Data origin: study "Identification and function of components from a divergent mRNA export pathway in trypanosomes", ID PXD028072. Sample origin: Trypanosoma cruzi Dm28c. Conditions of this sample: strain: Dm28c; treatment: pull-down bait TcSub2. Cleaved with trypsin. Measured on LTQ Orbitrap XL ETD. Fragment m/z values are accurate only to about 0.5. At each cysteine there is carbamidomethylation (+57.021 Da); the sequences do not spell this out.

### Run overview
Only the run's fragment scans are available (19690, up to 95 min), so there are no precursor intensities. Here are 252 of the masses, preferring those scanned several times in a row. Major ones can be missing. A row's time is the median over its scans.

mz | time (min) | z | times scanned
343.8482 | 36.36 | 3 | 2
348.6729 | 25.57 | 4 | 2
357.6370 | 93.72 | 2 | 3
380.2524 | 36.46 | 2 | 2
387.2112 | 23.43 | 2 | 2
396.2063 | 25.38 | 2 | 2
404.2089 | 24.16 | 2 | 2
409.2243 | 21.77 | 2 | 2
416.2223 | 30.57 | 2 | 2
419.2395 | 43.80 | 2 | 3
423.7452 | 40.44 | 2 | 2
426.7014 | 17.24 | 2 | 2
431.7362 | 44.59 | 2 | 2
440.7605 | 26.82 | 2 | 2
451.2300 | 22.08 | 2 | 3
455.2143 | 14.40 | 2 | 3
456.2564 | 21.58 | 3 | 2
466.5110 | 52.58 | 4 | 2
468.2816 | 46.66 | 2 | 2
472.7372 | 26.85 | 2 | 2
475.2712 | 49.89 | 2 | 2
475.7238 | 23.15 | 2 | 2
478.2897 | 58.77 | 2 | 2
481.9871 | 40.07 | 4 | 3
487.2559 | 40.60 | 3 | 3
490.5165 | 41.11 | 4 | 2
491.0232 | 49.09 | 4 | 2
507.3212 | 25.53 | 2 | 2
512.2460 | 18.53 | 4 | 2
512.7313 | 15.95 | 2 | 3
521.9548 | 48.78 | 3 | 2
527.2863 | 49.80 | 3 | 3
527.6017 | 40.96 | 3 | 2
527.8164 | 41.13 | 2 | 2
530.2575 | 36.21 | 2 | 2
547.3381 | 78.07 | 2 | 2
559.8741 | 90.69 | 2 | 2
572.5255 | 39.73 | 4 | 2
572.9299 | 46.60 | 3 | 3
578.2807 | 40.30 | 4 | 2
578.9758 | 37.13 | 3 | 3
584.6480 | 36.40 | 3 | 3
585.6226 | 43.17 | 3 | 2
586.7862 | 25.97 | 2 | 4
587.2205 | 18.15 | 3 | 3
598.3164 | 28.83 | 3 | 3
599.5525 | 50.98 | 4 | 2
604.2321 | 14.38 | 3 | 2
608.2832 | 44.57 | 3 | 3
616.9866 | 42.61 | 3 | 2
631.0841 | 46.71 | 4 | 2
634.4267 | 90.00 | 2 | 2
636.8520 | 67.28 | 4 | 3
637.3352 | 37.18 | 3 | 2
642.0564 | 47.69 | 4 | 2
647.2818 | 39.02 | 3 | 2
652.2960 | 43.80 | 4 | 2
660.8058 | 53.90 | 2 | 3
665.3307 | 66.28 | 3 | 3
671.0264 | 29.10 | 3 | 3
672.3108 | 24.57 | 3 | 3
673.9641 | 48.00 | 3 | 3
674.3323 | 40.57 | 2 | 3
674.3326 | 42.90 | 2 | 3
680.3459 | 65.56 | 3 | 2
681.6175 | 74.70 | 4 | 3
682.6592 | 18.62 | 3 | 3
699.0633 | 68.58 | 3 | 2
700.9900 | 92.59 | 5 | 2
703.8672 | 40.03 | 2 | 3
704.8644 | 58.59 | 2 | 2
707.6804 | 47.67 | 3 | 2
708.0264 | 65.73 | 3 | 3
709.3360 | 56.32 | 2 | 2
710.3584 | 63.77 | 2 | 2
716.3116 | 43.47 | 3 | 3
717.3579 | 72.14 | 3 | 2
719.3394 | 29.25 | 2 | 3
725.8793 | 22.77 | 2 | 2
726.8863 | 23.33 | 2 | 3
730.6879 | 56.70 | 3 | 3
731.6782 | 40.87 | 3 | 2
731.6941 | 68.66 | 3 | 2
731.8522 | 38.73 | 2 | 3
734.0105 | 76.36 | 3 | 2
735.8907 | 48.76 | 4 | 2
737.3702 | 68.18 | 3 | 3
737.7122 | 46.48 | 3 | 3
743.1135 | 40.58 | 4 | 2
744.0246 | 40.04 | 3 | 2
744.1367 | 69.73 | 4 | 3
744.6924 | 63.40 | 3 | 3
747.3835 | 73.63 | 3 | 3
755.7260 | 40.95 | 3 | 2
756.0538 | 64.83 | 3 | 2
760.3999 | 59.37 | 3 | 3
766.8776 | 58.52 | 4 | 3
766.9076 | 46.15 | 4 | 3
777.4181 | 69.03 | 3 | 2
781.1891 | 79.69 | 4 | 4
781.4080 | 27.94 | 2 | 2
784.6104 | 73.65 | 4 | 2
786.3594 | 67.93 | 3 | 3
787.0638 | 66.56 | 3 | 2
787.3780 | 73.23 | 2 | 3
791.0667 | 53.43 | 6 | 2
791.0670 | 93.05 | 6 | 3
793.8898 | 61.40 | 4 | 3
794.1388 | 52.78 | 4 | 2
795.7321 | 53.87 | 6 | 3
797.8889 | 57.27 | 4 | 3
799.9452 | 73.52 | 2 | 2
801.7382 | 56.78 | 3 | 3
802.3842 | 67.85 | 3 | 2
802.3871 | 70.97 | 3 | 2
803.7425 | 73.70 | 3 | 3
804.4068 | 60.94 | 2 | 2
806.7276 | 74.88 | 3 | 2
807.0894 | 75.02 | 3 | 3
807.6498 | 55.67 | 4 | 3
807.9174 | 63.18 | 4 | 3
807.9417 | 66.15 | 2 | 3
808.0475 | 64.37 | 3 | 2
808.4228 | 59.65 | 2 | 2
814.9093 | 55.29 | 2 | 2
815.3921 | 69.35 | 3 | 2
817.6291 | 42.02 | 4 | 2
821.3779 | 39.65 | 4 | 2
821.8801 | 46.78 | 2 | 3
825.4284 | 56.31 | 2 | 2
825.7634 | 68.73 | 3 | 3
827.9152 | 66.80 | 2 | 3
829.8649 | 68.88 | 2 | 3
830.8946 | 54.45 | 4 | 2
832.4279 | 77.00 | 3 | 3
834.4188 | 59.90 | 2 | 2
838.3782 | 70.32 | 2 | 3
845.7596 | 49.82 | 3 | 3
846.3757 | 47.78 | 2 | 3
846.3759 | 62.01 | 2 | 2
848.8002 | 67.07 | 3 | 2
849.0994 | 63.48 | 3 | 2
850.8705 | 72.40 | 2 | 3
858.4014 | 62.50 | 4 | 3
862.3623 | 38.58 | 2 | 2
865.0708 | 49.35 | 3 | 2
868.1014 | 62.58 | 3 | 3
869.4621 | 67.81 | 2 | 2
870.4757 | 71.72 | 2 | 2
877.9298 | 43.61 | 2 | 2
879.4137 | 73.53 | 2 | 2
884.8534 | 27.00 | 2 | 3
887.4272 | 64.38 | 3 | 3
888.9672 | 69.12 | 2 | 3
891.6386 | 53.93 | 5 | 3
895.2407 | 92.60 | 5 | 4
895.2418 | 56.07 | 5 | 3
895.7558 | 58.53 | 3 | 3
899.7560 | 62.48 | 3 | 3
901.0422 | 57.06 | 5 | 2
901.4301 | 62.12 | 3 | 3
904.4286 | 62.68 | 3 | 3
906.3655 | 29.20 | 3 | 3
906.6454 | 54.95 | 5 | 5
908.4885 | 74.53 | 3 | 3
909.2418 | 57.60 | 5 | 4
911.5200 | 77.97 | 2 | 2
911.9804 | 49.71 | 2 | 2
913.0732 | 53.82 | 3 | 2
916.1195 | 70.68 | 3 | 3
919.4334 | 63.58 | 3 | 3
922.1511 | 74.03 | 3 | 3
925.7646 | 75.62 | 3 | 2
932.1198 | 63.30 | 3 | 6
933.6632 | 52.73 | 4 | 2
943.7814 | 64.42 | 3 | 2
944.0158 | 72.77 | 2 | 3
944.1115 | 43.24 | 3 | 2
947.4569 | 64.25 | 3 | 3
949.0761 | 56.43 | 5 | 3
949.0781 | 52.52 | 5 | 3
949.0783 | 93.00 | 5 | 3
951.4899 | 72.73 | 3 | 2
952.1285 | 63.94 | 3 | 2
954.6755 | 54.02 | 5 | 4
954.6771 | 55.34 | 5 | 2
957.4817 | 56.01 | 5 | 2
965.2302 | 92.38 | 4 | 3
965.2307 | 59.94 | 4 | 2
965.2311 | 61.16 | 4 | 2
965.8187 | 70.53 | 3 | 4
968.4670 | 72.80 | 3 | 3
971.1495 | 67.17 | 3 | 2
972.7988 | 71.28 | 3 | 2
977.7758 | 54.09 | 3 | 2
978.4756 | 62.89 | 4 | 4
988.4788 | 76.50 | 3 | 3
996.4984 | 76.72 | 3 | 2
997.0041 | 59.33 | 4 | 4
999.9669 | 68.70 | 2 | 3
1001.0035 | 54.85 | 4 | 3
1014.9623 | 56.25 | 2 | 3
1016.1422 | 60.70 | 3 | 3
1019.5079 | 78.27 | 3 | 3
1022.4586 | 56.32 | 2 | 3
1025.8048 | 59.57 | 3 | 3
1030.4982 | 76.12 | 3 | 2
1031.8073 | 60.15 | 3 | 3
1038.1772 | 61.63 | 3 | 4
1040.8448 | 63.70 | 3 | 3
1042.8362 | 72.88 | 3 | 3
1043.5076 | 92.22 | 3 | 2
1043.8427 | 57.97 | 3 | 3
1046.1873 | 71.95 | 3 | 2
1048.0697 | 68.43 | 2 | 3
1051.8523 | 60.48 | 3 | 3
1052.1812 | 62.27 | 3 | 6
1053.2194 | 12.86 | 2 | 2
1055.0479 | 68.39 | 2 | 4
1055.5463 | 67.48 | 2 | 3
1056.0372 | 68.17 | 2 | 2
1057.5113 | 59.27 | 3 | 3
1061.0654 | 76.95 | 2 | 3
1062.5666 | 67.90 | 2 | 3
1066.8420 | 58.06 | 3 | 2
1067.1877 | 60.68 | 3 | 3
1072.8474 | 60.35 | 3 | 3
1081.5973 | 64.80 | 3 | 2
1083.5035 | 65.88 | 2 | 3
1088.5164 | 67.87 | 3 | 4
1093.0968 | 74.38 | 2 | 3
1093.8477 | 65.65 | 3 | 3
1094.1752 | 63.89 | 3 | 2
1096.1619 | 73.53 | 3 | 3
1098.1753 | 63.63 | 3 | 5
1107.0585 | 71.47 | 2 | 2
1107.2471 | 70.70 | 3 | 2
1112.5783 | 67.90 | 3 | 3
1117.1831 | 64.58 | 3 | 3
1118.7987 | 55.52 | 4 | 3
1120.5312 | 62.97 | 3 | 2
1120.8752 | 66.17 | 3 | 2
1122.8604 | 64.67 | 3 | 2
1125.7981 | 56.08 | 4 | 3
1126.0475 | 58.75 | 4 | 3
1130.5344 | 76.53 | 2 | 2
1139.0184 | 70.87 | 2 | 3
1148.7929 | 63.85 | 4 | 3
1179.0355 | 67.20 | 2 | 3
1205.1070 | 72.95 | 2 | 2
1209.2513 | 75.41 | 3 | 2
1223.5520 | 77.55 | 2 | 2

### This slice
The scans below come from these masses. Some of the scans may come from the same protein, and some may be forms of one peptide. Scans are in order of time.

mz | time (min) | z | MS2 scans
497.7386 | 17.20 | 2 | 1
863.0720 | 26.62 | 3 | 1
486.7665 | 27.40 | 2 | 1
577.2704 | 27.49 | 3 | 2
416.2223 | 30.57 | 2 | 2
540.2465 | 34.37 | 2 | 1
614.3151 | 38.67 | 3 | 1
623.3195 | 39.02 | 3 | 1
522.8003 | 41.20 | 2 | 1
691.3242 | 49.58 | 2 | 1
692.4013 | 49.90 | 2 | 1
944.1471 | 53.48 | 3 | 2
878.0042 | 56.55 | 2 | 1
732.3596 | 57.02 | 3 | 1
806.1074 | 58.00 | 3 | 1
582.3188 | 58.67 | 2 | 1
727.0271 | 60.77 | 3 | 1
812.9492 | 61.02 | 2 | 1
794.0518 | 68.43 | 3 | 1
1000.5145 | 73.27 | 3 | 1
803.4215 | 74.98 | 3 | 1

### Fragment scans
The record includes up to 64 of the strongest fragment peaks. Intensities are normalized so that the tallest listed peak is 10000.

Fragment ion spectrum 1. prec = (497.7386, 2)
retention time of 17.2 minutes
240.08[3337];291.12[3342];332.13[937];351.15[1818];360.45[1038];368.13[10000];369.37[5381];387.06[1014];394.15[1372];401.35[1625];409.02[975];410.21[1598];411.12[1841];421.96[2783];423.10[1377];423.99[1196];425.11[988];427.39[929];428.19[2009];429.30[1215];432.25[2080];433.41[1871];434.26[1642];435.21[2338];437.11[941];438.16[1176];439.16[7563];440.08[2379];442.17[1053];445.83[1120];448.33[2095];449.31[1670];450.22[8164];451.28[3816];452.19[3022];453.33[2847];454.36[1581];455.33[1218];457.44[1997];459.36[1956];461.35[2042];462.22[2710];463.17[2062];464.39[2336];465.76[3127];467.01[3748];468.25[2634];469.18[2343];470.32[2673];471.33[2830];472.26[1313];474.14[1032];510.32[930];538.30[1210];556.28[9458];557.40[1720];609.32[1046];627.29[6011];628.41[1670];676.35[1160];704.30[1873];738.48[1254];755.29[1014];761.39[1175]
Sequence: [-17.0265]-QQQAAGHGSK
Match confidence: 99%
From: RNA-binding protein (TCDM_00524, V5BSB1)
Annotated peaks:
240.08 b2
291.12 y3
351.15 b3-NH3
368.13 b3
410.21 y4-H2O
428.19 y4
439.16 b4
440.08 b4 iso1
556.28 y6
557.40 y6 iso1
609.32 y7-H2O
627.29 y7
628.41 y7 iso1
704.30 b7
755.29 y8
761.39 b8

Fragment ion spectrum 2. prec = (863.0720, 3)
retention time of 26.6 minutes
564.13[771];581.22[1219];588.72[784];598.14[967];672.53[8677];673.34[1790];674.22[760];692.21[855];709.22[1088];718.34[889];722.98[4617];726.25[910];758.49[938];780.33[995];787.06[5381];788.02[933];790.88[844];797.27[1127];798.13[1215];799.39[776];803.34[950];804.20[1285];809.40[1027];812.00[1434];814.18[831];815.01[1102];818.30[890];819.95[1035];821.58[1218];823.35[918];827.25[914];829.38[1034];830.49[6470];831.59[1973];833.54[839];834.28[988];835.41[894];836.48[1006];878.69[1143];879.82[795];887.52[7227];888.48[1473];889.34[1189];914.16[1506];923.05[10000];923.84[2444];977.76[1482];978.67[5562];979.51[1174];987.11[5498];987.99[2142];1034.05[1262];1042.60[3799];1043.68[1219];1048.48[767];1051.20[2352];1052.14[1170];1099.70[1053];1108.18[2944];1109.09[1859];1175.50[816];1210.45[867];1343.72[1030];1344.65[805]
Sequence: GSNNNQQANSGATPAQAEEKETNVK
Match confidence: 99%
From: RNA-binding protein (TCDM_00524, V5BSB1)
Annotated peaks:
588.72 y10^2
672.53 y12^2
718.34 y6
722.98 y13^2
726.25 b7-NH3
758.49 y14^2
787.06 y15^2
797.27 b8-NH3 or b17-H2O^2
814.18 b8
830.49 y16^2
887.52 y17^2
923.05 y18^2
987.11 y19^2
1051.20 y20^2
1108.18 y21^2
1175.50 y10
1343.72 y12
1344.65 y12 iso1

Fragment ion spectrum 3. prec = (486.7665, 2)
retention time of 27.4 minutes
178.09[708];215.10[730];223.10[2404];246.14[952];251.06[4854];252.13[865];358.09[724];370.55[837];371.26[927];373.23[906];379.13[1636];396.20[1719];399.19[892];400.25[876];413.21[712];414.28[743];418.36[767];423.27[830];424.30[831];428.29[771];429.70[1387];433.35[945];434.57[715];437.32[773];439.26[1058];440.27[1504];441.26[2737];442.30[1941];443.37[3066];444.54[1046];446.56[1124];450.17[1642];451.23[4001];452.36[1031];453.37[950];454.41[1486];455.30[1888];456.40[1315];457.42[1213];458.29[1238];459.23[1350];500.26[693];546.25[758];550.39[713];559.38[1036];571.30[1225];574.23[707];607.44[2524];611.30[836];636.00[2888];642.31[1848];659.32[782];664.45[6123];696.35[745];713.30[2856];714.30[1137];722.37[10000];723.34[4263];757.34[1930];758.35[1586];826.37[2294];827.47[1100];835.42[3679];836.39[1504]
Sequence: HLYNNAIK
Match confidence: 99%
From: RNA-binding protein (TCDM_00524, V5BSB1)
Annotated peaks:
223.10 a2
251.06 b2
396.20 b3-H2O
414.28 b3
418.36 y7^2
428.29 y4-NH3
500.26 a4
559.38 y5
642.31 b5
696.35 b6-NH3
713.30 b6
714.30 b6 iso1
722.37 y6
723.34 y6 iso1
826.37 b7
827.47 b7 iso1
835.42 y7
836.39 y7 iso1

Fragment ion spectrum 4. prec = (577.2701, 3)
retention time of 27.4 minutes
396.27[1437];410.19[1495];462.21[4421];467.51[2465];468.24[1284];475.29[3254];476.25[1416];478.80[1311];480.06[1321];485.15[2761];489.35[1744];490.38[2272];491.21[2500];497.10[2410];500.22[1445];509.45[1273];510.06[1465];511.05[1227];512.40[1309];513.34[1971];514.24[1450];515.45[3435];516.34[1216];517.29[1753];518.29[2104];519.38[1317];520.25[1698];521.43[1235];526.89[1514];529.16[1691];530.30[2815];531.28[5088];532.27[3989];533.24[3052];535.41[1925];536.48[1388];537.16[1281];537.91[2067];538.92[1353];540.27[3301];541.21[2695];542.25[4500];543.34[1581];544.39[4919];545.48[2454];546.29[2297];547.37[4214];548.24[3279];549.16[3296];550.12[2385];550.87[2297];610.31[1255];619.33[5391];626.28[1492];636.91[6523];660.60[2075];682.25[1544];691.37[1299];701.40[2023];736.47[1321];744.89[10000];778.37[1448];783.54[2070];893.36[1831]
Sequence: QLSENAGHDSTDTLNK
Match confidence: 99%
From: T-complex protein 1 subunit eta (C3747_1g648, A0A2V2XVZ6)
Annotated peaks:
475.29 y4
476.25 y4 iso1
520.25 b10^2
544.39 y10^2
636.91 y12^2
691.37 y6
701.40 y13^2
744.89 y14^2
778.37 y7
893.36 y8

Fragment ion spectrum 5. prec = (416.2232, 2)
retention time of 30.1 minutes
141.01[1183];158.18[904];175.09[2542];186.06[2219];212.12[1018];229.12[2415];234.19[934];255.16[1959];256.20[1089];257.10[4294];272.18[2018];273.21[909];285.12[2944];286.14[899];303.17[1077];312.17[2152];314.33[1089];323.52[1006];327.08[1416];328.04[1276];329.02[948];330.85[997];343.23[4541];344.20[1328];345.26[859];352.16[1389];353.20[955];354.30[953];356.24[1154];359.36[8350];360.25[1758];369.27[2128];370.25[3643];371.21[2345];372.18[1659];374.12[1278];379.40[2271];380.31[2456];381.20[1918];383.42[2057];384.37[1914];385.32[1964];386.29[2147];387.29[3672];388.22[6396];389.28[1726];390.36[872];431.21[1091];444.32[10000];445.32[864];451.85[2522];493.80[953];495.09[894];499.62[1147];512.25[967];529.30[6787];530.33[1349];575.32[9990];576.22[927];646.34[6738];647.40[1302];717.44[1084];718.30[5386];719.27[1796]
Sequence: GGAAMPISK
Match confidence: 99%
From: T-complex protein 1 subunit eta (C3747_1g648, A0A2V2XVZ6)
Annotated peaks:
158.18 a3
186.06 b3
234.19 y2
257.10 b4
359.36 y7^2
444.32 y4
445.32 y4 iso1
575.32 y5
576.22 y5 iso1
646.34 y6
647.40 y6 iso1
717.44 y7

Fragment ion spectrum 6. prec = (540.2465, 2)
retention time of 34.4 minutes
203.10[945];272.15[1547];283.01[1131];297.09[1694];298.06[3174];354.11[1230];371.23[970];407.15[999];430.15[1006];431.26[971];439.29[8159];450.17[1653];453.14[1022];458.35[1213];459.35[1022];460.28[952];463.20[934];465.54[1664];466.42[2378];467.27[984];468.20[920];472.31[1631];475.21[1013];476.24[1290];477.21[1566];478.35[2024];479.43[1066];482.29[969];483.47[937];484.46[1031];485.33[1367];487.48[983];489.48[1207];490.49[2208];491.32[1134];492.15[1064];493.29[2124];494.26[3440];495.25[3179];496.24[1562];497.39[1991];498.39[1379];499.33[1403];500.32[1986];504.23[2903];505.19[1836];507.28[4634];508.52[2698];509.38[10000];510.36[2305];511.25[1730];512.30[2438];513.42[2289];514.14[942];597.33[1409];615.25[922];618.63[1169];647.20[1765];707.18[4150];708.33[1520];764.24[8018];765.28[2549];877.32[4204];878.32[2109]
Sequence: TTLGPCGMDK
Match confidence: 99%
From: T-complex protein 1 subunit eta (C3747_1g648, A0A2V2XVZ6)
Annotated peaks:
203.10 b2
298.06 b3-H2O
439.29 y8^2
450.17 y4
707.18 y6
708.33 y6 iso1
764.24 y7
765.28 y7 iso1
877.32 y8
878.32 y8 iso1

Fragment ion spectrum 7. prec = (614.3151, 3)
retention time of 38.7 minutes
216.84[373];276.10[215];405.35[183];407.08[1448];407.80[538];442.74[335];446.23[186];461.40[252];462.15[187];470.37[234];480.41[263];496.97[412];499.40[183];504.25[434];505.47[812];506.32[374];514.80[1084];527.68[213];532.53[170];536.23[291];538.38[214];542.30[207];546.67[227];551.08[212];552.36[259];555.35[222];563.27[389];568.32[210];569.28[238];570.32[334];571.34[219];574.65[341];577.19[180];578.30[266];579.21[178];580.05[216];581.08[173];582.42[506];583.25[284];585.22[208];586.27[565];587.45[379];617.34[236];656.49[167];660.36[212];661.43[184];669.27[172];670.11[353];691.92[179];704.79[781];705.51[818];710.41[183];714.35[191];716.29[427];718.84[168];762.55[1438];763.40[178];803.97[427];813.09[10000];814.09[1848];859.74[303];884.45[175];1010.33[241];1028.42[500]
Sequence: SETDARPAEAPVLVEEK
Match confidence: 99%
From: RNA-binding protein (TCDM_00524, V5BSB1)
Annotated peaks:
276.10 y2
407.08 y7^2
442.74 y8^2
505.47 b10-H2O^2
514.80 b10^2
563.27 b11^2
617.34 y5
704.79 y13^2
716.29 y6
762.55 y14^2
813.09 y15^2
884.45 y8
1028.42 b10

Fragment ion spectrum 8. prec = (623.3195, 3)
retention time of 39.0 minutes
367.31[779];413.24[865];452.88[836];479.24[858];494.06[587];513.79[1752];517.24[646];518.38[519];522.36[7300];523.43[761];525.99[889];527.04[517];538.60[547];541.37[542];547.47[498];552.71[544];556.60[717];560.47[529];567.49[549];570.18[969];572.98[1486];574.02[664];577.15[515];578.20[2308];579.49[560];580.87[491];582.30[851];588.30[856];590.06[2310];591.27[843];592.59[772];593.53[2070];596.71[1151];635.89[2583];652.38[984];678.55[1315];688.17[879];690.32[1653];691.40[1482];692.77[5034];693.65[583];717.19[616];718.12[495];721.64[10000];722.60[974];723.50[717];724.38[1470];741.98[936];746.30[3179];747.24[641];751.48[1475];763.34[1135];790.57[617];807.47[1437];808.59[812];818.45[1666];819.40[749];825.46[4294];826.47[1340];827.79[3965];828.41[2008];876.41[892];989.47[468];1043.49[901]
Sequence: RPIPPYTPQQGDANWK
Match confidence: 90%
From: RNA-binding protein (TCDM_00524, V5BSB1)
Annotated peaks:
367.31 b3
413.24 b7^2
452.88 b8-H2O^2
522.36 y9^2
525.99 b9^2
572.98 y10^2
590.06 b10^2
690.32 y6
724.38 b6
751.48 y13^2
807.47 b7-H2O
808.59 b7-H2O iso1
818.45 y7
819.40 y7 iso1
825.46 b7
826.47 b7 iso1
1043.49 y9

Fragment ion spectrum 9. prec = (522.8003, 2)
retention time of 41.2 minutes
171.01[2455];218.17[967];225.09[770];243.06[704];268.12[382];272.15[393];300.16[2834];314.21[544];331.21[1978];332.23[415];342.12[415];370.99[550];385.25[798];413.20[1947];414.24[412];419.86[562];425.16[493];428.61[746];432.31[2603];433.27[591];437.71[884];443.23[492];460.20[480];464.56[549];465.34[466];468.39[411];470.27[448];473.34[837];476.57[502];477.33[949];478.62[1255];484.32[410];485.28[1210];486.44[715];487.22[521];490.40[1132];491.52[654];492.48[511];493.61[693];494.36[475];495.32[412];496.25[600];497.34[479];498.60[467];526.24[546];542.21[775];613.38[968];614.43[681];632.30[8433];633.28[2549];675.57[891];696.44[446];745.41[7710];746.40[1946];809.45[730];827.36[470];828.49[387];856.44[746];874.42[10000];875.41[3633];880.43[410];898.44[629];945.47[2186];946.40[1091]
Sequence: VAELEATLAK
Match confidence: 99%
From: RNA-binding protein (TCDM_00524, V5BSB1)
Annotated peaks:
171.01 b2
218.17 y2
272.15 a3
300.16 b3
314.21 y3-NH3
331.21 y3
385.25 a4
413.20 b4
432.31 y4
433.27 y4 iso1
437.71 y8^2
473.34 y9^2
485.28 y5-H2O
542.21 b5
613.38 b6
632.30 y6
633.28 y6 iso1
745.41 y7
746.40 y7 iso1
809.45 b8-H2O
827.36 b8
856.44 y8-H2O
874.42 y8
875.41 y8 iso1
880.43 b9-H2O
898.44 b9
945.47 y9
946.40 y9 iso1

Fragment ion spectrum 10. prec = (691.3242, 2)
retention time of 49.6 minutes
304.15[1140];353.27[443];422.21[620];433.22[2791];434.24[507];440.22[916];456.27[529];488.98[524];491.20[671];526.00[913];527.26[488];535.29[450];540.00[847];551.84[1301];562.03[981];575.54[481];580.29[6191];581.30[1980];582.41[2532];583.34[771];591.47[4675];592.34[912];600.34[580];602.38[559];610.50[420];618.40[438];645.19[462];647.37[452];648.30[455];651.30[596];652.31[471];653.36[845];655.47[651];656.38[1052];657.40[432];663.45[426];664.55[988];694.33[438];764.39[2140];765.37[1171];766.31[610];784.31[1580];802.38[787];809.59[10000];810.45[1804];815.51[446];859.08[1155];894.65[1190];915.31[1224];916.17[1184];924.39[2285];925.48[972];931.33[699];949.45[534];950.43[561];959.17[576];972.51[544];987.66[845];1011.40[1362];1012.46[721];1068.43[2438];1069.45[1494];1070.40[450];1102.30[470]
Sequence: EALGSCALFEER
Match confidence: 99%
From: T-complex protein 1 subunit eta (C3747_1g648, A0A2V2XVZ6)
Annotated peaks:
304.15 y2
353.27 b4-H2O
433.22 y3
434.24 y3 iso1
440.22 b5-H2O
580.29 y4
581.30 y4 iso1
582.41 y10-H2O^2
591.47 y10^2
600.34 b6-H2O
764.39 y6
765.37 y6 iso1
784.31 b8-H2O
802.38 b8
924.39 y7
925.48 y7 iso1
931.33 b9-H2O
949.45 b9
1011.40 y8
1012.46 y8 iso1
1068.43 y9
1069.45 y9 iso1

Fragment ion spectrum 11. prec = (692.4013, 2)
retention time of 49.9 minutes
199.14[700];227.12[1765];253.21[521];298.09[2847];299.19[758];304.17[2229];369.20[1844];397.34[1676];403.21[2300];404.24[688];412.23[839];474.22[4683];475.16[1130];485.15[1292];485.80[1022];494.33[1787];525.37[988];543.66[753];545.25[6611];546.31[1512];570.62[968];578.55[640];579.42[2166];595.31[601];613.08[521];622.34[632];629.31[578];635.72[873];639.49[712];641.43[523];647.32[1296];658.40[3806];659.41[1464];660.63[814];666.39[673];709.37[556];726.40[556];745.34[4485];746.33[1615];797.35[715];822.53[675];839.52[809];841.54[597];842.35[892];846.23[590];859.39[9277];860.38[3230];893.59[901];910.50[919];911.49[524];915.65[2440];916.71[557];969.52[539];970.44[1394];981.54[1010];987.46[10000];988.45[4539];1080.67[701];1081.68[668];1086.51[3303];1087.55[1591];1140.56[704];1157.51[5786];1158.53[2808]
Sequence: LIAVQNSLAAVER
Match confidence: 99%
From: RNA-binding protein (TCDM_00524, V5BSB1)
Annotated peaks:
199.14 a2
227.12 b2
298.09 b3
304.17 y2
369.20 a4
397.34 b4
403.21 y3
404.24 y3 iso1
474.22 y4
475.16 y4 iso1
494.33 y9^2
525.37 b5
543.66 y10^2
545.25 y5
546.31 y5 iso1
579.42 y11^2
622.34 b6-NH3
635.72 y12^2
639.49 b6
641.43 y6-NH3
658.40 y6
659.41 y6 iso1
709.37 b7-NH3
726.40 b7
745.34 y7
746.33 y7 iso1
822.53 b8-NH3
839.52 b8
841.54 y8-H2O
842.35 y8-NH3
859.39 y8
860.38 y8 iso1
910.50 b9
911.49 b9 iso1
969.52 y9-H2O
970.44 y9-NH3
981.54 b10
987.46 y9
988.45 y9 iso1
1080.67 b11
1086.51 y10
1087.55 y10 iso1
1140.56 y11-NH3
1157.51 y11
1158.53 y11 iso1

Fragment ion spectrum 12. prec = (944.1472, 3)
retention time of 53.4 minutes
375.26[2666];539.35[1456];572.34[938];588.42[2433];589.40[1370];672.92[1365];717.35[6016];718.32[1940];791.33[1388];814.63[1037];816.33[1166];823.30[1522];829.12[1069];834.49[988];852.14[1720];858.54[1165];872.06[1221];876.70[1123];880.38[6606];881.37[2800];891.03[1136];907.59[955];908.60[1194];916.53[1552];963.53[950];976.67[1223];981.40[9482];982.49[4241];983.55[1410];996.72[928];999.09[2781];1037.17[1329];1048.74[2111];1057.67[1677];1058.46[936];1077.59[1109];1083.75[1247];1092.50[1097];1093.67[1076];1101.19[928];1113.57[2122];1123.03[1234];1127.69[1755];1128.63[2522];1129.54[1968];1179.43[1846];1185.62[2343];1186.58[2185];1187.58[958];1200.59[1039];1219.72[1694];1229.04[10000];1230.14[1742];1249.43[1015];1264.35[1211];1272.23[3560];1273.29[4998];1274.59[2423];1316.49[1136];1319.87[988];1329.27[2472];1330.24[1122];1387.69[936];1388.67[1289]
Sequence: VVSQYASVKDPVVASDGFTYENVSIR
Match confidence: 99%
From: RNA-binding protein (TCDM_00524, V5BSB1)
Annotated peaks:
375.26 y3
539.35 b10^2
588.42 y5
717.35 y6
718.32 y6 iso1
814.63 b16-H2O^2
816.33 b8-H2O
823.30 b16^2
829.12 y15^2
834.49 b8
852.14 b17^2
880.38 y7
881.37 y7 iso1
963.53 y8-H2O
981.40 y8
982.49 y8 iso1
999.09 y18^2
1048.74 y19^2 or b20-H2O^2
1057.67 b20^2
1077.59 b10
1092.50 y20^2
1127.69 y21^2
1128.63 y9
1129.54 y9 iso1
1179.43 b22^2
1185.62 y10
1186.58 y10 iso1
1219.72 b23-H2O^2
1229.04 b23^2
1272.23 b24^2
1273.29 y23^2
1319.87 b25-H2O^2
1387.69 y12

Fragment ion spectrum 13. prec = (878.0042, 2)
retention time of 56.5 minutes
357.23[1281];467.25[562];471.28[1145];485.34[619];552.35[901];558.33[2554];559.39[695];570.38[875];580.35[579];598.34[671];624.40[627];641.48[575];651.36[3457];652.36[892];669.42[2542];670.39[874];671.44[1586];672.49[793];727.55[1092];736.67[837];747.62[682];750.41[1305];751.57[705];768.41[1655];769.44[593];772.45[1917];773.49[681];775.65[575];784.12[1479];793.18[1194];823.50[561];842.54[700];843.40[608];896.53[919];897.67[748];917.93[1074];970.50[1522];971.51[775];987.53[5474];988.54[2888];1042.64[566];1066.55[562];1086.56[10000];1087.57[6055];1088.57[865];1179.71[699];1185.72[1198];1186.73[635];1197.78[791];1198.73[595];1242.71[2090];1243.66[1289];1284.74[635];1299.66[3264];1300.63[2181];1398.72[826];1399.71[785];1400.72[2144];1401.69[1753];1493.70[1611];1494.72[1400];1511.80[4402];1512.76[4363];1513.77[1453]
Sequence: VALATGGVVQSTLSNIPK
Match confidence: 99%
From: T-complex protein 1 subunit eta (C3747_1g648, A0A2V2XVZ6)
Annotated peaks:
357.23 y3
471.28 y4
552.35 b7-H2O
558.33 y5
559.39 y5 iso1
570.38 b7
651.36 b8-H2O
652.36 b8-H2O iso1
669.42 b8
670.39 b8 iso1
671.44 y6
672.49 y6 iso1
727.55 y15-H2O^2
736.67 y15^2
750.41 b9-H2O
751.57 b9-H2O iso1
768.41 b9
769.44 b9 iso1
772.45 y7
773.49 y7 iso1
784.12 y16-H2O^2
793.18 y16^2
842.54 y8-NH3
896.53 b10
970.50 y9-NH3
971.51 y9-NH3 iso1
987.53 y9
988.54 y9 iso1
1066.55 b12-H2O
1086.56 y10
1087.57 y10 iso1
1179.71 b13-H2O
1185.72 y11
1186.73 y11 iso1
1197.78 b13
1198.73 b13 iso1
1242.71 y12
1243.66 y12 iso1
1284.74 b14
1299.66 y13
1300.63 y13 iso1
1398.72 b15
1399.71 b15 iso1
1400.72 y14
1401.69 y14 iso1
1511.80 b16
1512.76 b16 iso1

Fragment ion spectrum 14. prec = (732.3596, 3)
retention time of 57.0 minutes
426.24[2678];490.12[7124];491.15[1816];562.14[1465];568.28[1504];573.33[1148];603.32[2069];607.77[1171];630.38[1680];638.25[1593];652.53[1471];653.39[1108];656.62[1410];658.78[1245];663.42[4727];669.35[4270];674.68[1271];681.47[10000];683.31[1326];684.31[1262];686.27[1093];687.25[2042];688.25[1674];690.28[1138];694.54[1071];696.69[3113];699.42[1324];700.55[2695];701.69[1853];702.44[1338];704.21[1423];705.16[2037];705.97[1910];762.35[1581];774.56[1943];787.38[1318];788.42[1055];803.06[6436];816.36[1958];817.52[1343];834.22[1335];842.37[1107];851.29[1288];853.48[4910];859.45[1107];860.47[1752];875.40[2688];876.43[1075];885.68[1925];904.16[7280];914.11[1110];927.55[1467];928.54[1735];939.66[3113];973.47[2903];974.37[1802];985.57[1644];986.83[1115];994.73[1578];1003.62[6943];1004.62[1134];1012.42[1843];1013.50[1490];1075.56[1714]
Sequence: [+42.0106]-M[+15.9949]QATTGSVPEHAPPIWGVMK
Match confidence: 99%
From: RNA-binding protein (TCDM_00524, V5BSB1)
Annotated peaks:
490.12 b4
491.15 b4 iso1
568.28 y10^2
603.32 y5-NH3 or y17^3
669.35 y19^3
681.47 y12^2
683.31 b13^2
774.56 y14^2
803.06 y15^2
816.36 b8-H2O
834.22 b8
853.48 y16^2
904.16 y17^2
927.55 y8
939.66 y18^2
1003.62 y19^2

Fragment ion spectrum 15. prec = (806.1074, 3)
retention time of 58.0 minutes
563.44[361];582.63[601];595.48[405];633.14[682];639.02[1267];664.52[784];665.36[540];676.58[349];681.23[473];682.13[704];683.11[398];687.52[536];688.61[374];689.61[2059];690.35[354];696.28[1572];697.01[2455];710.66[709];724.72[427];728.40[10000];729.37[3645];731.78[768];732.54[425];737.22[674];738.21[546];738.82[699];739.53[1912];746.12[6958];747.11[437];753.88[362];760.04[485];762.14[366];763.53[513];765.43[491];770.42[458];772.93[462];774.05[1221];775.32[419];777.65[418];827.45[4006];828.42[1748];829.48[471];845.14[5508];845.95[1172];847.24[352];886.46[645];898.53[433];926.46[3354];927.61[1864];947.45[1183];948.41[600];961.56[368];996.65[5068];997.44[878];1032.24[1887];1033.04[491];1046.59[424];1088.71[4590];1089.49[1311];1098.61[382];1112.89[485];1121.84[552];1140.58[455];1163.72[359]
Sequence: AYSQLTKEELLDVVVPNQTLR
Match confidence: 90%
From: RNA-binding protein (TCDM_00524, V5BSB1)
Annotated peaks:
639.02 b11^2
696.28 b12^2
728.40 y6
729.37 y6 iso1
739.53 y13-H2O^2
746.12 b13^2
827.45 y7
828.42 y7 iso1
845.14 b15^2
926.46 y8
1140.58 y10
1163.72 b10

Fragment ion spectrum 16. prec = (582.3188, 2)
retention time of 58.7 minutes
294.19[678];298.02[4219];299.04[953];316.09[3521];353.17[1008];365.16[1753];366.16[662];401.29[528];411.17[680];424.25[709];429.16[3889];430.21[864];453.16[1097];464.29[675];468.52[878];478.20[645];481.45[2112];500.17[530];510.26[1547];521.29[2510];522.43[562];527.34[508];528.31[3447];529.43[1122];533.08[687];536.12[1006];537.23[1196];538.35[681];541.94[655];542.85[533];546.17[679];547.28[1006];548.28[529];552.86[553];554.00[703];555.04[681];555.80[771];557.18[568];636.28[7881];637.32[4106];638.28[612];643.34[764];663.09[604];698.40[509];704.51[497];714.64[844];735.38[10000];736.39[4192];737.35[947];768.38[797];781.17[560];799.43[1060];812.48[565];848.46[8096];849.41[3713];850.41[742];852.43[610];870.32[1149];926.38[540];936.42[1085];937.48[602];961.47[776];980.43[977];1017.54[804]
Sequence: DSILVDGVAFK
Match confidence: 99%
From: T-complex protein 1 subunit eta (C3747_1g648, A0A2V2XVZ6)
Annotated peaks:
294.19 y2
298.02 b3-H2O
316.09 b3
365.16 y3
401.29 a4
411.17 b4-H2O
429.16 b4
430.21 b4 iso1
464.29 y4
481.45 y9^2
510.26 b5-H2O
521.29 y5
522.43 y5 iso1
528.31 b5
529.43 b5 iso1
636.28 y6
637.32 y6 iso1
643.34 b6
735.38 y7
736.39 y7 iso1
799.43 b8
848.46 y8
849.41 y8 iso1
852.43 b9-H2O
870.32 b9
961.47 y9
1017.54 b10

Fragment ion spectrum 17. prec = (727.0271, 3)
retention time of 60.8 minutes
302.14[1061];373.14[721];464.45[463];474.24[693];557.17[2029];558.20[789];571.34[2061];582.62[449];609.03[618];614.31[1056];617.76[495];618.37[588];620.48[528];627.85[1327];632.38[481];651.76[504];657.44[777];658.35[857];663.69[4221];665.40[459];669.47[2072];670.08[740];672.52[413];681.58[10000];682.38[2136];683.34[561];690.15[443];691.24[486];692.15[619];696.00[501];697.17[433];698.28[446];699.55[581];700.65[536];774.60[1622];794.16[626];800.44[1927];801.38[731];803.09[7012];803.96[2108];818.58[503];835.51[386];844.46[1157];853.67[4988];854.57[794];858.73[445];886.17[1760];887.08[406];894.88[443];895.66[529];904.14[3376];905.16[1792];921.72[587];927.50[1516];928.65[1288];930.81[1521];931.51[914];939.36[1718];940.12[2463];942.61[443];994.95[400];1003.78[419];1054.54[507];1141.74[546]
Against scan 14, this peptide measures about 16.00 Da lighter. Shared peaks include scan 14's y12^2, y14^2, y15^2, y16^2, y17^2, y18^2, y19^2 and y19^3. Moved by the same mass: scan 14's b4 to 474.24.
Sequence: [+42.0106]-MQATTGSVPEHAPPIWGVMK
Match confidence: 90%
From: RNA-binding protein (TCDM_00524, V5BSB1)
Annotated peaks:
302.14 b2
373.14 b3
474.24 b4
557.17 b5-H2O
614.31 b6-H2O
620.48 y5
632.38 b6
669.47 y19^3
681.58 y12^2
774.60 y14^2
800.44 b8-H2O
803.09 y15^2
844.46 y16-H2O^2
853.67 y16^2
904.14 y17^2
927.50 y8
939.36 y18^2
1003.78 y19^2

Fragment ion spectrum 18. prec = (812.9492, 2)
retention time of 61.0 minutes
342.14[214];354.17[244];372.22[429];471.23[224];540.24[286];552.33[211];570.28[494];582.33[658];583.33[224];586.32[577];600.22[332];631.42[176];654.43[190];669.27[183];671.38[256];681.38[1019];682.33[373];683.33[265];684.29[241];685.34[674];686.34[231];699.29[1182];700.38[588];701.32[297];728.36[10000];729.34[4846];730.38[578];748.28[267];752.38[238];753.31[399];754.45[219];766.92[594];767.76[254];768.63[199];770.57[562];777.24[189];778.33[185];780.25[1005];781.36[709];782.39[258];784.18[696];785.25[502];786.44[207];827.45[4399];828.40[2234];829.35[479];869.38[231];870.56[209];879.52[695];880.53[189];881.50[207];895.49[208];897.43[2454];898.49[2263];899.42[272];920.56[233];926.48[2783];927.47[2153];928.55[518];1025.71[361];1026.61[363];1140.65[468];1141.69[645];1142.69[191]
Compared with scan 15, the neutral mass is about 791.42 Da lighter. Shared peaks include scan 15's y6, y7, y8 and y10.
Sequence: EELLDVVVPNQTLR
Match confidence: 99%
From: RNA-binding protein (TCDM_00524, V5BSB1)
Annotated peaks:
354.17 b3-H2O
582.33 b5-H2O
583.33 b5-H2O iso1
600.22 b5
671.38 a6
681.38 b6-H2O
699.29 b6
700.38 b6 iso1
728.36 y6
729.34 y6 iso1
780.25 b7-H2O
827.45 y7
828.40 y7 iso1
879.52 b8-H2O
880.53 b8-H2O iso1
897.43 b8
926.48 y8
1140.65 y10

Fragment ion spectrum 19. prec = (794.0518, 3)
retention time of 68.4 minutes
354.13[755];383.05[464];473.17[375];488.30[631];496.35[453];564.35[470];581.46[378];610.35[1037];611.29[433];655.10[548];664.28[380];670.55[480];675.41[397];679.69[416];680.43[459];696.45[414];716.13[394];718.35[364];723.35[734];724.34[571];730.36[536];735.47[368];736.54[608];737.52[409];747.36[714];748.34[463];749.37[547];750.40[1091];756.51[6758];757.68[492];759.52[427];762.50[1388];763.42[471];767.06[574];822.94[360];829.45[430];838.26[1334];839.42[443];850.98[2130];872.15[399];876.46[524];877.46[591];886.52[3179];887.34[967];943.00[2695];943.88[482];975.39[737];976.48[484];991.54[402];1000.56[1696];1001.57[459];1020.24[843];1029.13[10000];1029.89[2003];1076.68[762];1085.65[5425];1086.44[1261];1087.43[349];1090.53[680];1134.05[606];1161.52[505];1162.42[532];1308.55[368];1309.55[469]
Sequence: LPIGDLATQYFADHDIFCAGR
Match confidence: 99%
From: T-complex protein 1 subunit eta (C3747_1g648, A0A2V2XVZ6)
Annotated peaks:
496.35 b5
610.35 y5 or b11^2
680.43 b7
723.35 y6
736.54 y12^2
750.40 y20-H2O^3
756.51 y20^3
829.45 b15^2
838.26 y7
839.42 y7 iso1
850.98 y14^2
886.52 y15^2
943.00 y16^2
975.39 y8
976.48 y8 iso1
1000.56 y17^2
1020.24 y18-H2O^2
1029.13 y18^2
1085.65 y19^2
1090.53 y9
1134.05 y20^2
1161.52 y10
1308.55 y11

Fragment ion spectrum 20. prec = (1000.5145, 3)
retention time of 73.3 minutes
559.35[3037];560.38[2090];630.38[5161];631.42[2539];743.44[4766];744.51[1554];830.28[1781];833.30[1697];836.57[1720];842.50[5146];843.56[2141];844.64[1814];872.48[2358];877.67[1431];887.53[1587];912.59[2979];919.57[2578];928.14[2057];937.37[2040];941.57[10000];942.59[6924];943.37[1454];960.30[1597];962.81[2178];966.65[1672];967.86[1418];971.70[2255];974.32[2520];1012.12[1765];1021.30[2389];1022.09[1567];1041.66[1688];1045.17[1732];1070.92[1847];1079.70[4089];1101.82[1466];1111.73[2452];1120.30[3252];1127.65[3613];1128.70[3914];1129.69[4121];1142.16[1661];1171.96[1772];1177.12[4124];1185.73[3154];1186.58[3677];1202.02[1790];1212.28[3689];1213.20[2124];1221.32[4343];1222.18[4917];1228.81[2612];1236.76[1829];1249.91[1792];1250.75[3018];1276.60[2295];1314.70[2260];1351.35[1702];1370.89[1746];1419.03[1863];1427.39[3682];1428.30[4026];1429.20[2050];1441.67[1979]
Sequence: SLVDIAM[+15.9949]SQDHEVGDGTTSVVVLAGELLK
Match confidence: 99%
From: T-complex protein 1 subunit eta (C3747_1g648, A0A2V2XVZ6)
Annotated peaks:
559.35 y5
630.38 y6
631.42 y6 iso1
743.44 y7
744.51 y7 iso1
833.30 b8
842.50 y8
843.56 y8 iso1
937.37 b18^2
941.57 y9
942.59 y9 iso1
962.81 y19^2
1079.70 b21^2
1127.65 y11
1185.73 b23^2
1212.28 b24-H2O^2
1221.32 b24^2
1228.81 y12
1236.76 y24^2
1249.91 b25^2
1370.89 b27^2
1427.39 b28^2
1441.67 b13

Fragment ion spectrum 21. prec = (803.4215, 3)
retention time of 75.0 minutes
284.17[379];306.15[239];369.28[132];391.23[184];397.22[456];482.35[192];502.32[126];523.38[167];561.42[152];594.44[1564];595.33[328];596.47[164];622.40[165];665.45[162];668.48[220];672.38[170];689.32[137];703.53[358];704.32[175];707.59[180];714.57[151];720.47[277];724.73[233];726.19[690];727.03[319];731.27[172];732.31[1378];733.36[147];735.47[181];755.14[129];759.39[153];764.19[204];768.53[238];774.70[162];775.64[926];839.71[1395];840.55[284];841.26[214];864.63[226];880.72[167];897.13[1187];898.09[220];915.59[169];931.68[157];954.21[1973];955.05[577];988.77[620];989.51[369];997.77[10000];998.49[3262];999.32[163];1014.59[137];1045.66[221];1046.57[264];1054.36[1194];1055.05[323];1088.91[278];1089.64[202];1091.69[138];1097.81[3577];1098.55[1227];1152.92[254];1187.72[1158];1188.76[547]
Sequence: DVSISNDGATIMNLLEIVHPAAK
Match confidence: 99%
From: T-complex protein 1 subunit eta (C3747_1g648, A0A2V2XVZ6)
Annotated peaks:
284.17 b3-H2O
397.22 b4-H2O
668.48 y12^2
732.31 y21^3
775.64 y14^2
839.71 y16^2
864.63 y8
897.13 y17^2
954.21 y18^2
997.77 y19^2
1054.36 y20^2
1097.81 y21^2
1187.72 y11-NH3
1188.76 y11-NH3 iso1

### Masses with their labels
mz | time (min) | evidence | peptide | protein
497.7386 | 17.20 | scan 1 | [-17.0265]-QQQAAGHGSK | RNA-binding protein (V5BSB1)
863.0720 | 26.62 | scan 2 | GSNNNQQANSGATPAQAEEKETNVK | RNA-binding protein (V5BSB1)
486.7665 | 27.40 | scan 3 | HLYNNAIK | RNA-binding protein (V5BSB1)
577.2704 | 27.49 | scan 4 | QLSENAGHDSTDTLNK | T-complex protein 1 subunit eta (A0A2V2XVZ6)
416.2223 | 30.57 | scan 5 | GGAAMPISK | T-complex protein 1 subunit eta (A0A2V2XVZ6)
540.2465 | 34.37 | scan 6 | TTLGPCGMDK | T-complex protein 1 subunit eta (A0A2V2XVZ6)
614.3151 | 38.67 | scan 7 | SETDARPAEAPVLVEEK | RNA-binding protein (V5BSB1)
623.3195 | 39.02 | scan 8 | RPIPPYTPQQGDANWK | RNA-binding protein (V5BSB1)
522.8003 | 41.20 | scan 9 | VAELEATLAK | RNA-binding protein (V5BSB1)
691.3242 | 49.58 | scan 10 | EALGSCALFEER | T-complex protein 1 subunit eta (A0A2V2XVZ6)
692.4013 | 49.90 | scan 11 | LIAVQNSLAAVER | RNA-binding protein (V5BSB1)
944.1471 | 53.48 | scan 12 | VVSQYASVKDPVVASDGFTYENVSIR | RNA-binding protein (V5BSB1)
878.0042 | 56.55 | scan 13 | VALATGGVVQSTLSNIPK | T-complex protein 1 subunit eta (A0A2V2XVZ6)
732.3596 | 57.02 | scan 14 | [+42.0106]-M[+15.9949]QATTGSVPEHAPPIWGVMK | RNA-binding protein (V5BSB1)
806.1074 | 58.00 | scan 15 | AYSQLTKEELLDVVVPNQTLR | RNA-binding protein (V5BSB1)
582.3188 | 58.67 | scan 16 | DSILVDGVAFK | T-complex protein 1 subunit eta (A0A2V2XVZ6)
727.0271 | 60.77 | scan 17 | [+42.0106]-MQATTGSVPEHAPPIWGVMK | RNA-binding protein (V5BSB1)
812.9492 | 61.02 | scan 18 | EELLDVVVPNQTLR | RNA-binding protein (V5BSB1)
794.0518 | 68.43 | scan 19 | LPIGDLATQYFADHDIFCAGR | T-complex protein 1 subunit eta (A0A2V2XVZ6)
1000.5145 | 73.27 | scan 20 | SLVDIAM[+15.9949]SQDHEVGDGTTSVVVLAGELLK | T-complex protein 1 subunit eta (A0A2V2XVZ6)
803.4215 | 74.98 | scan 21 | DVSISNDGATIMNLLEIVHPAAK | T-complex protein 1 subunit eta (A0A2V2XVZ6)

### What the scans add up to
- Scans 1, 2, 3, 7, 8, 9, 11, 12, 14, 15, 17 and 18: 11 peptides of RNA-binding protein (TCDM_00524, V5BSB1). These scans cover residues 57-76, 108-115, 124-162, 175-195, 216-231, 262-271, 324-333, 396-420 and 462-478 of its 480 residues.
- Scans 4, 5, 6, 10, 13, 16, 19, 20 and 21: 9 peptides of T-complex protein 1 subunit eta (C3747_1g648, A0A2V2XVZ6). These scans cover residues 38-47, 54-105, 205-215, 291-311, 320-349, 446-461 and 538-546 of its 568 residues.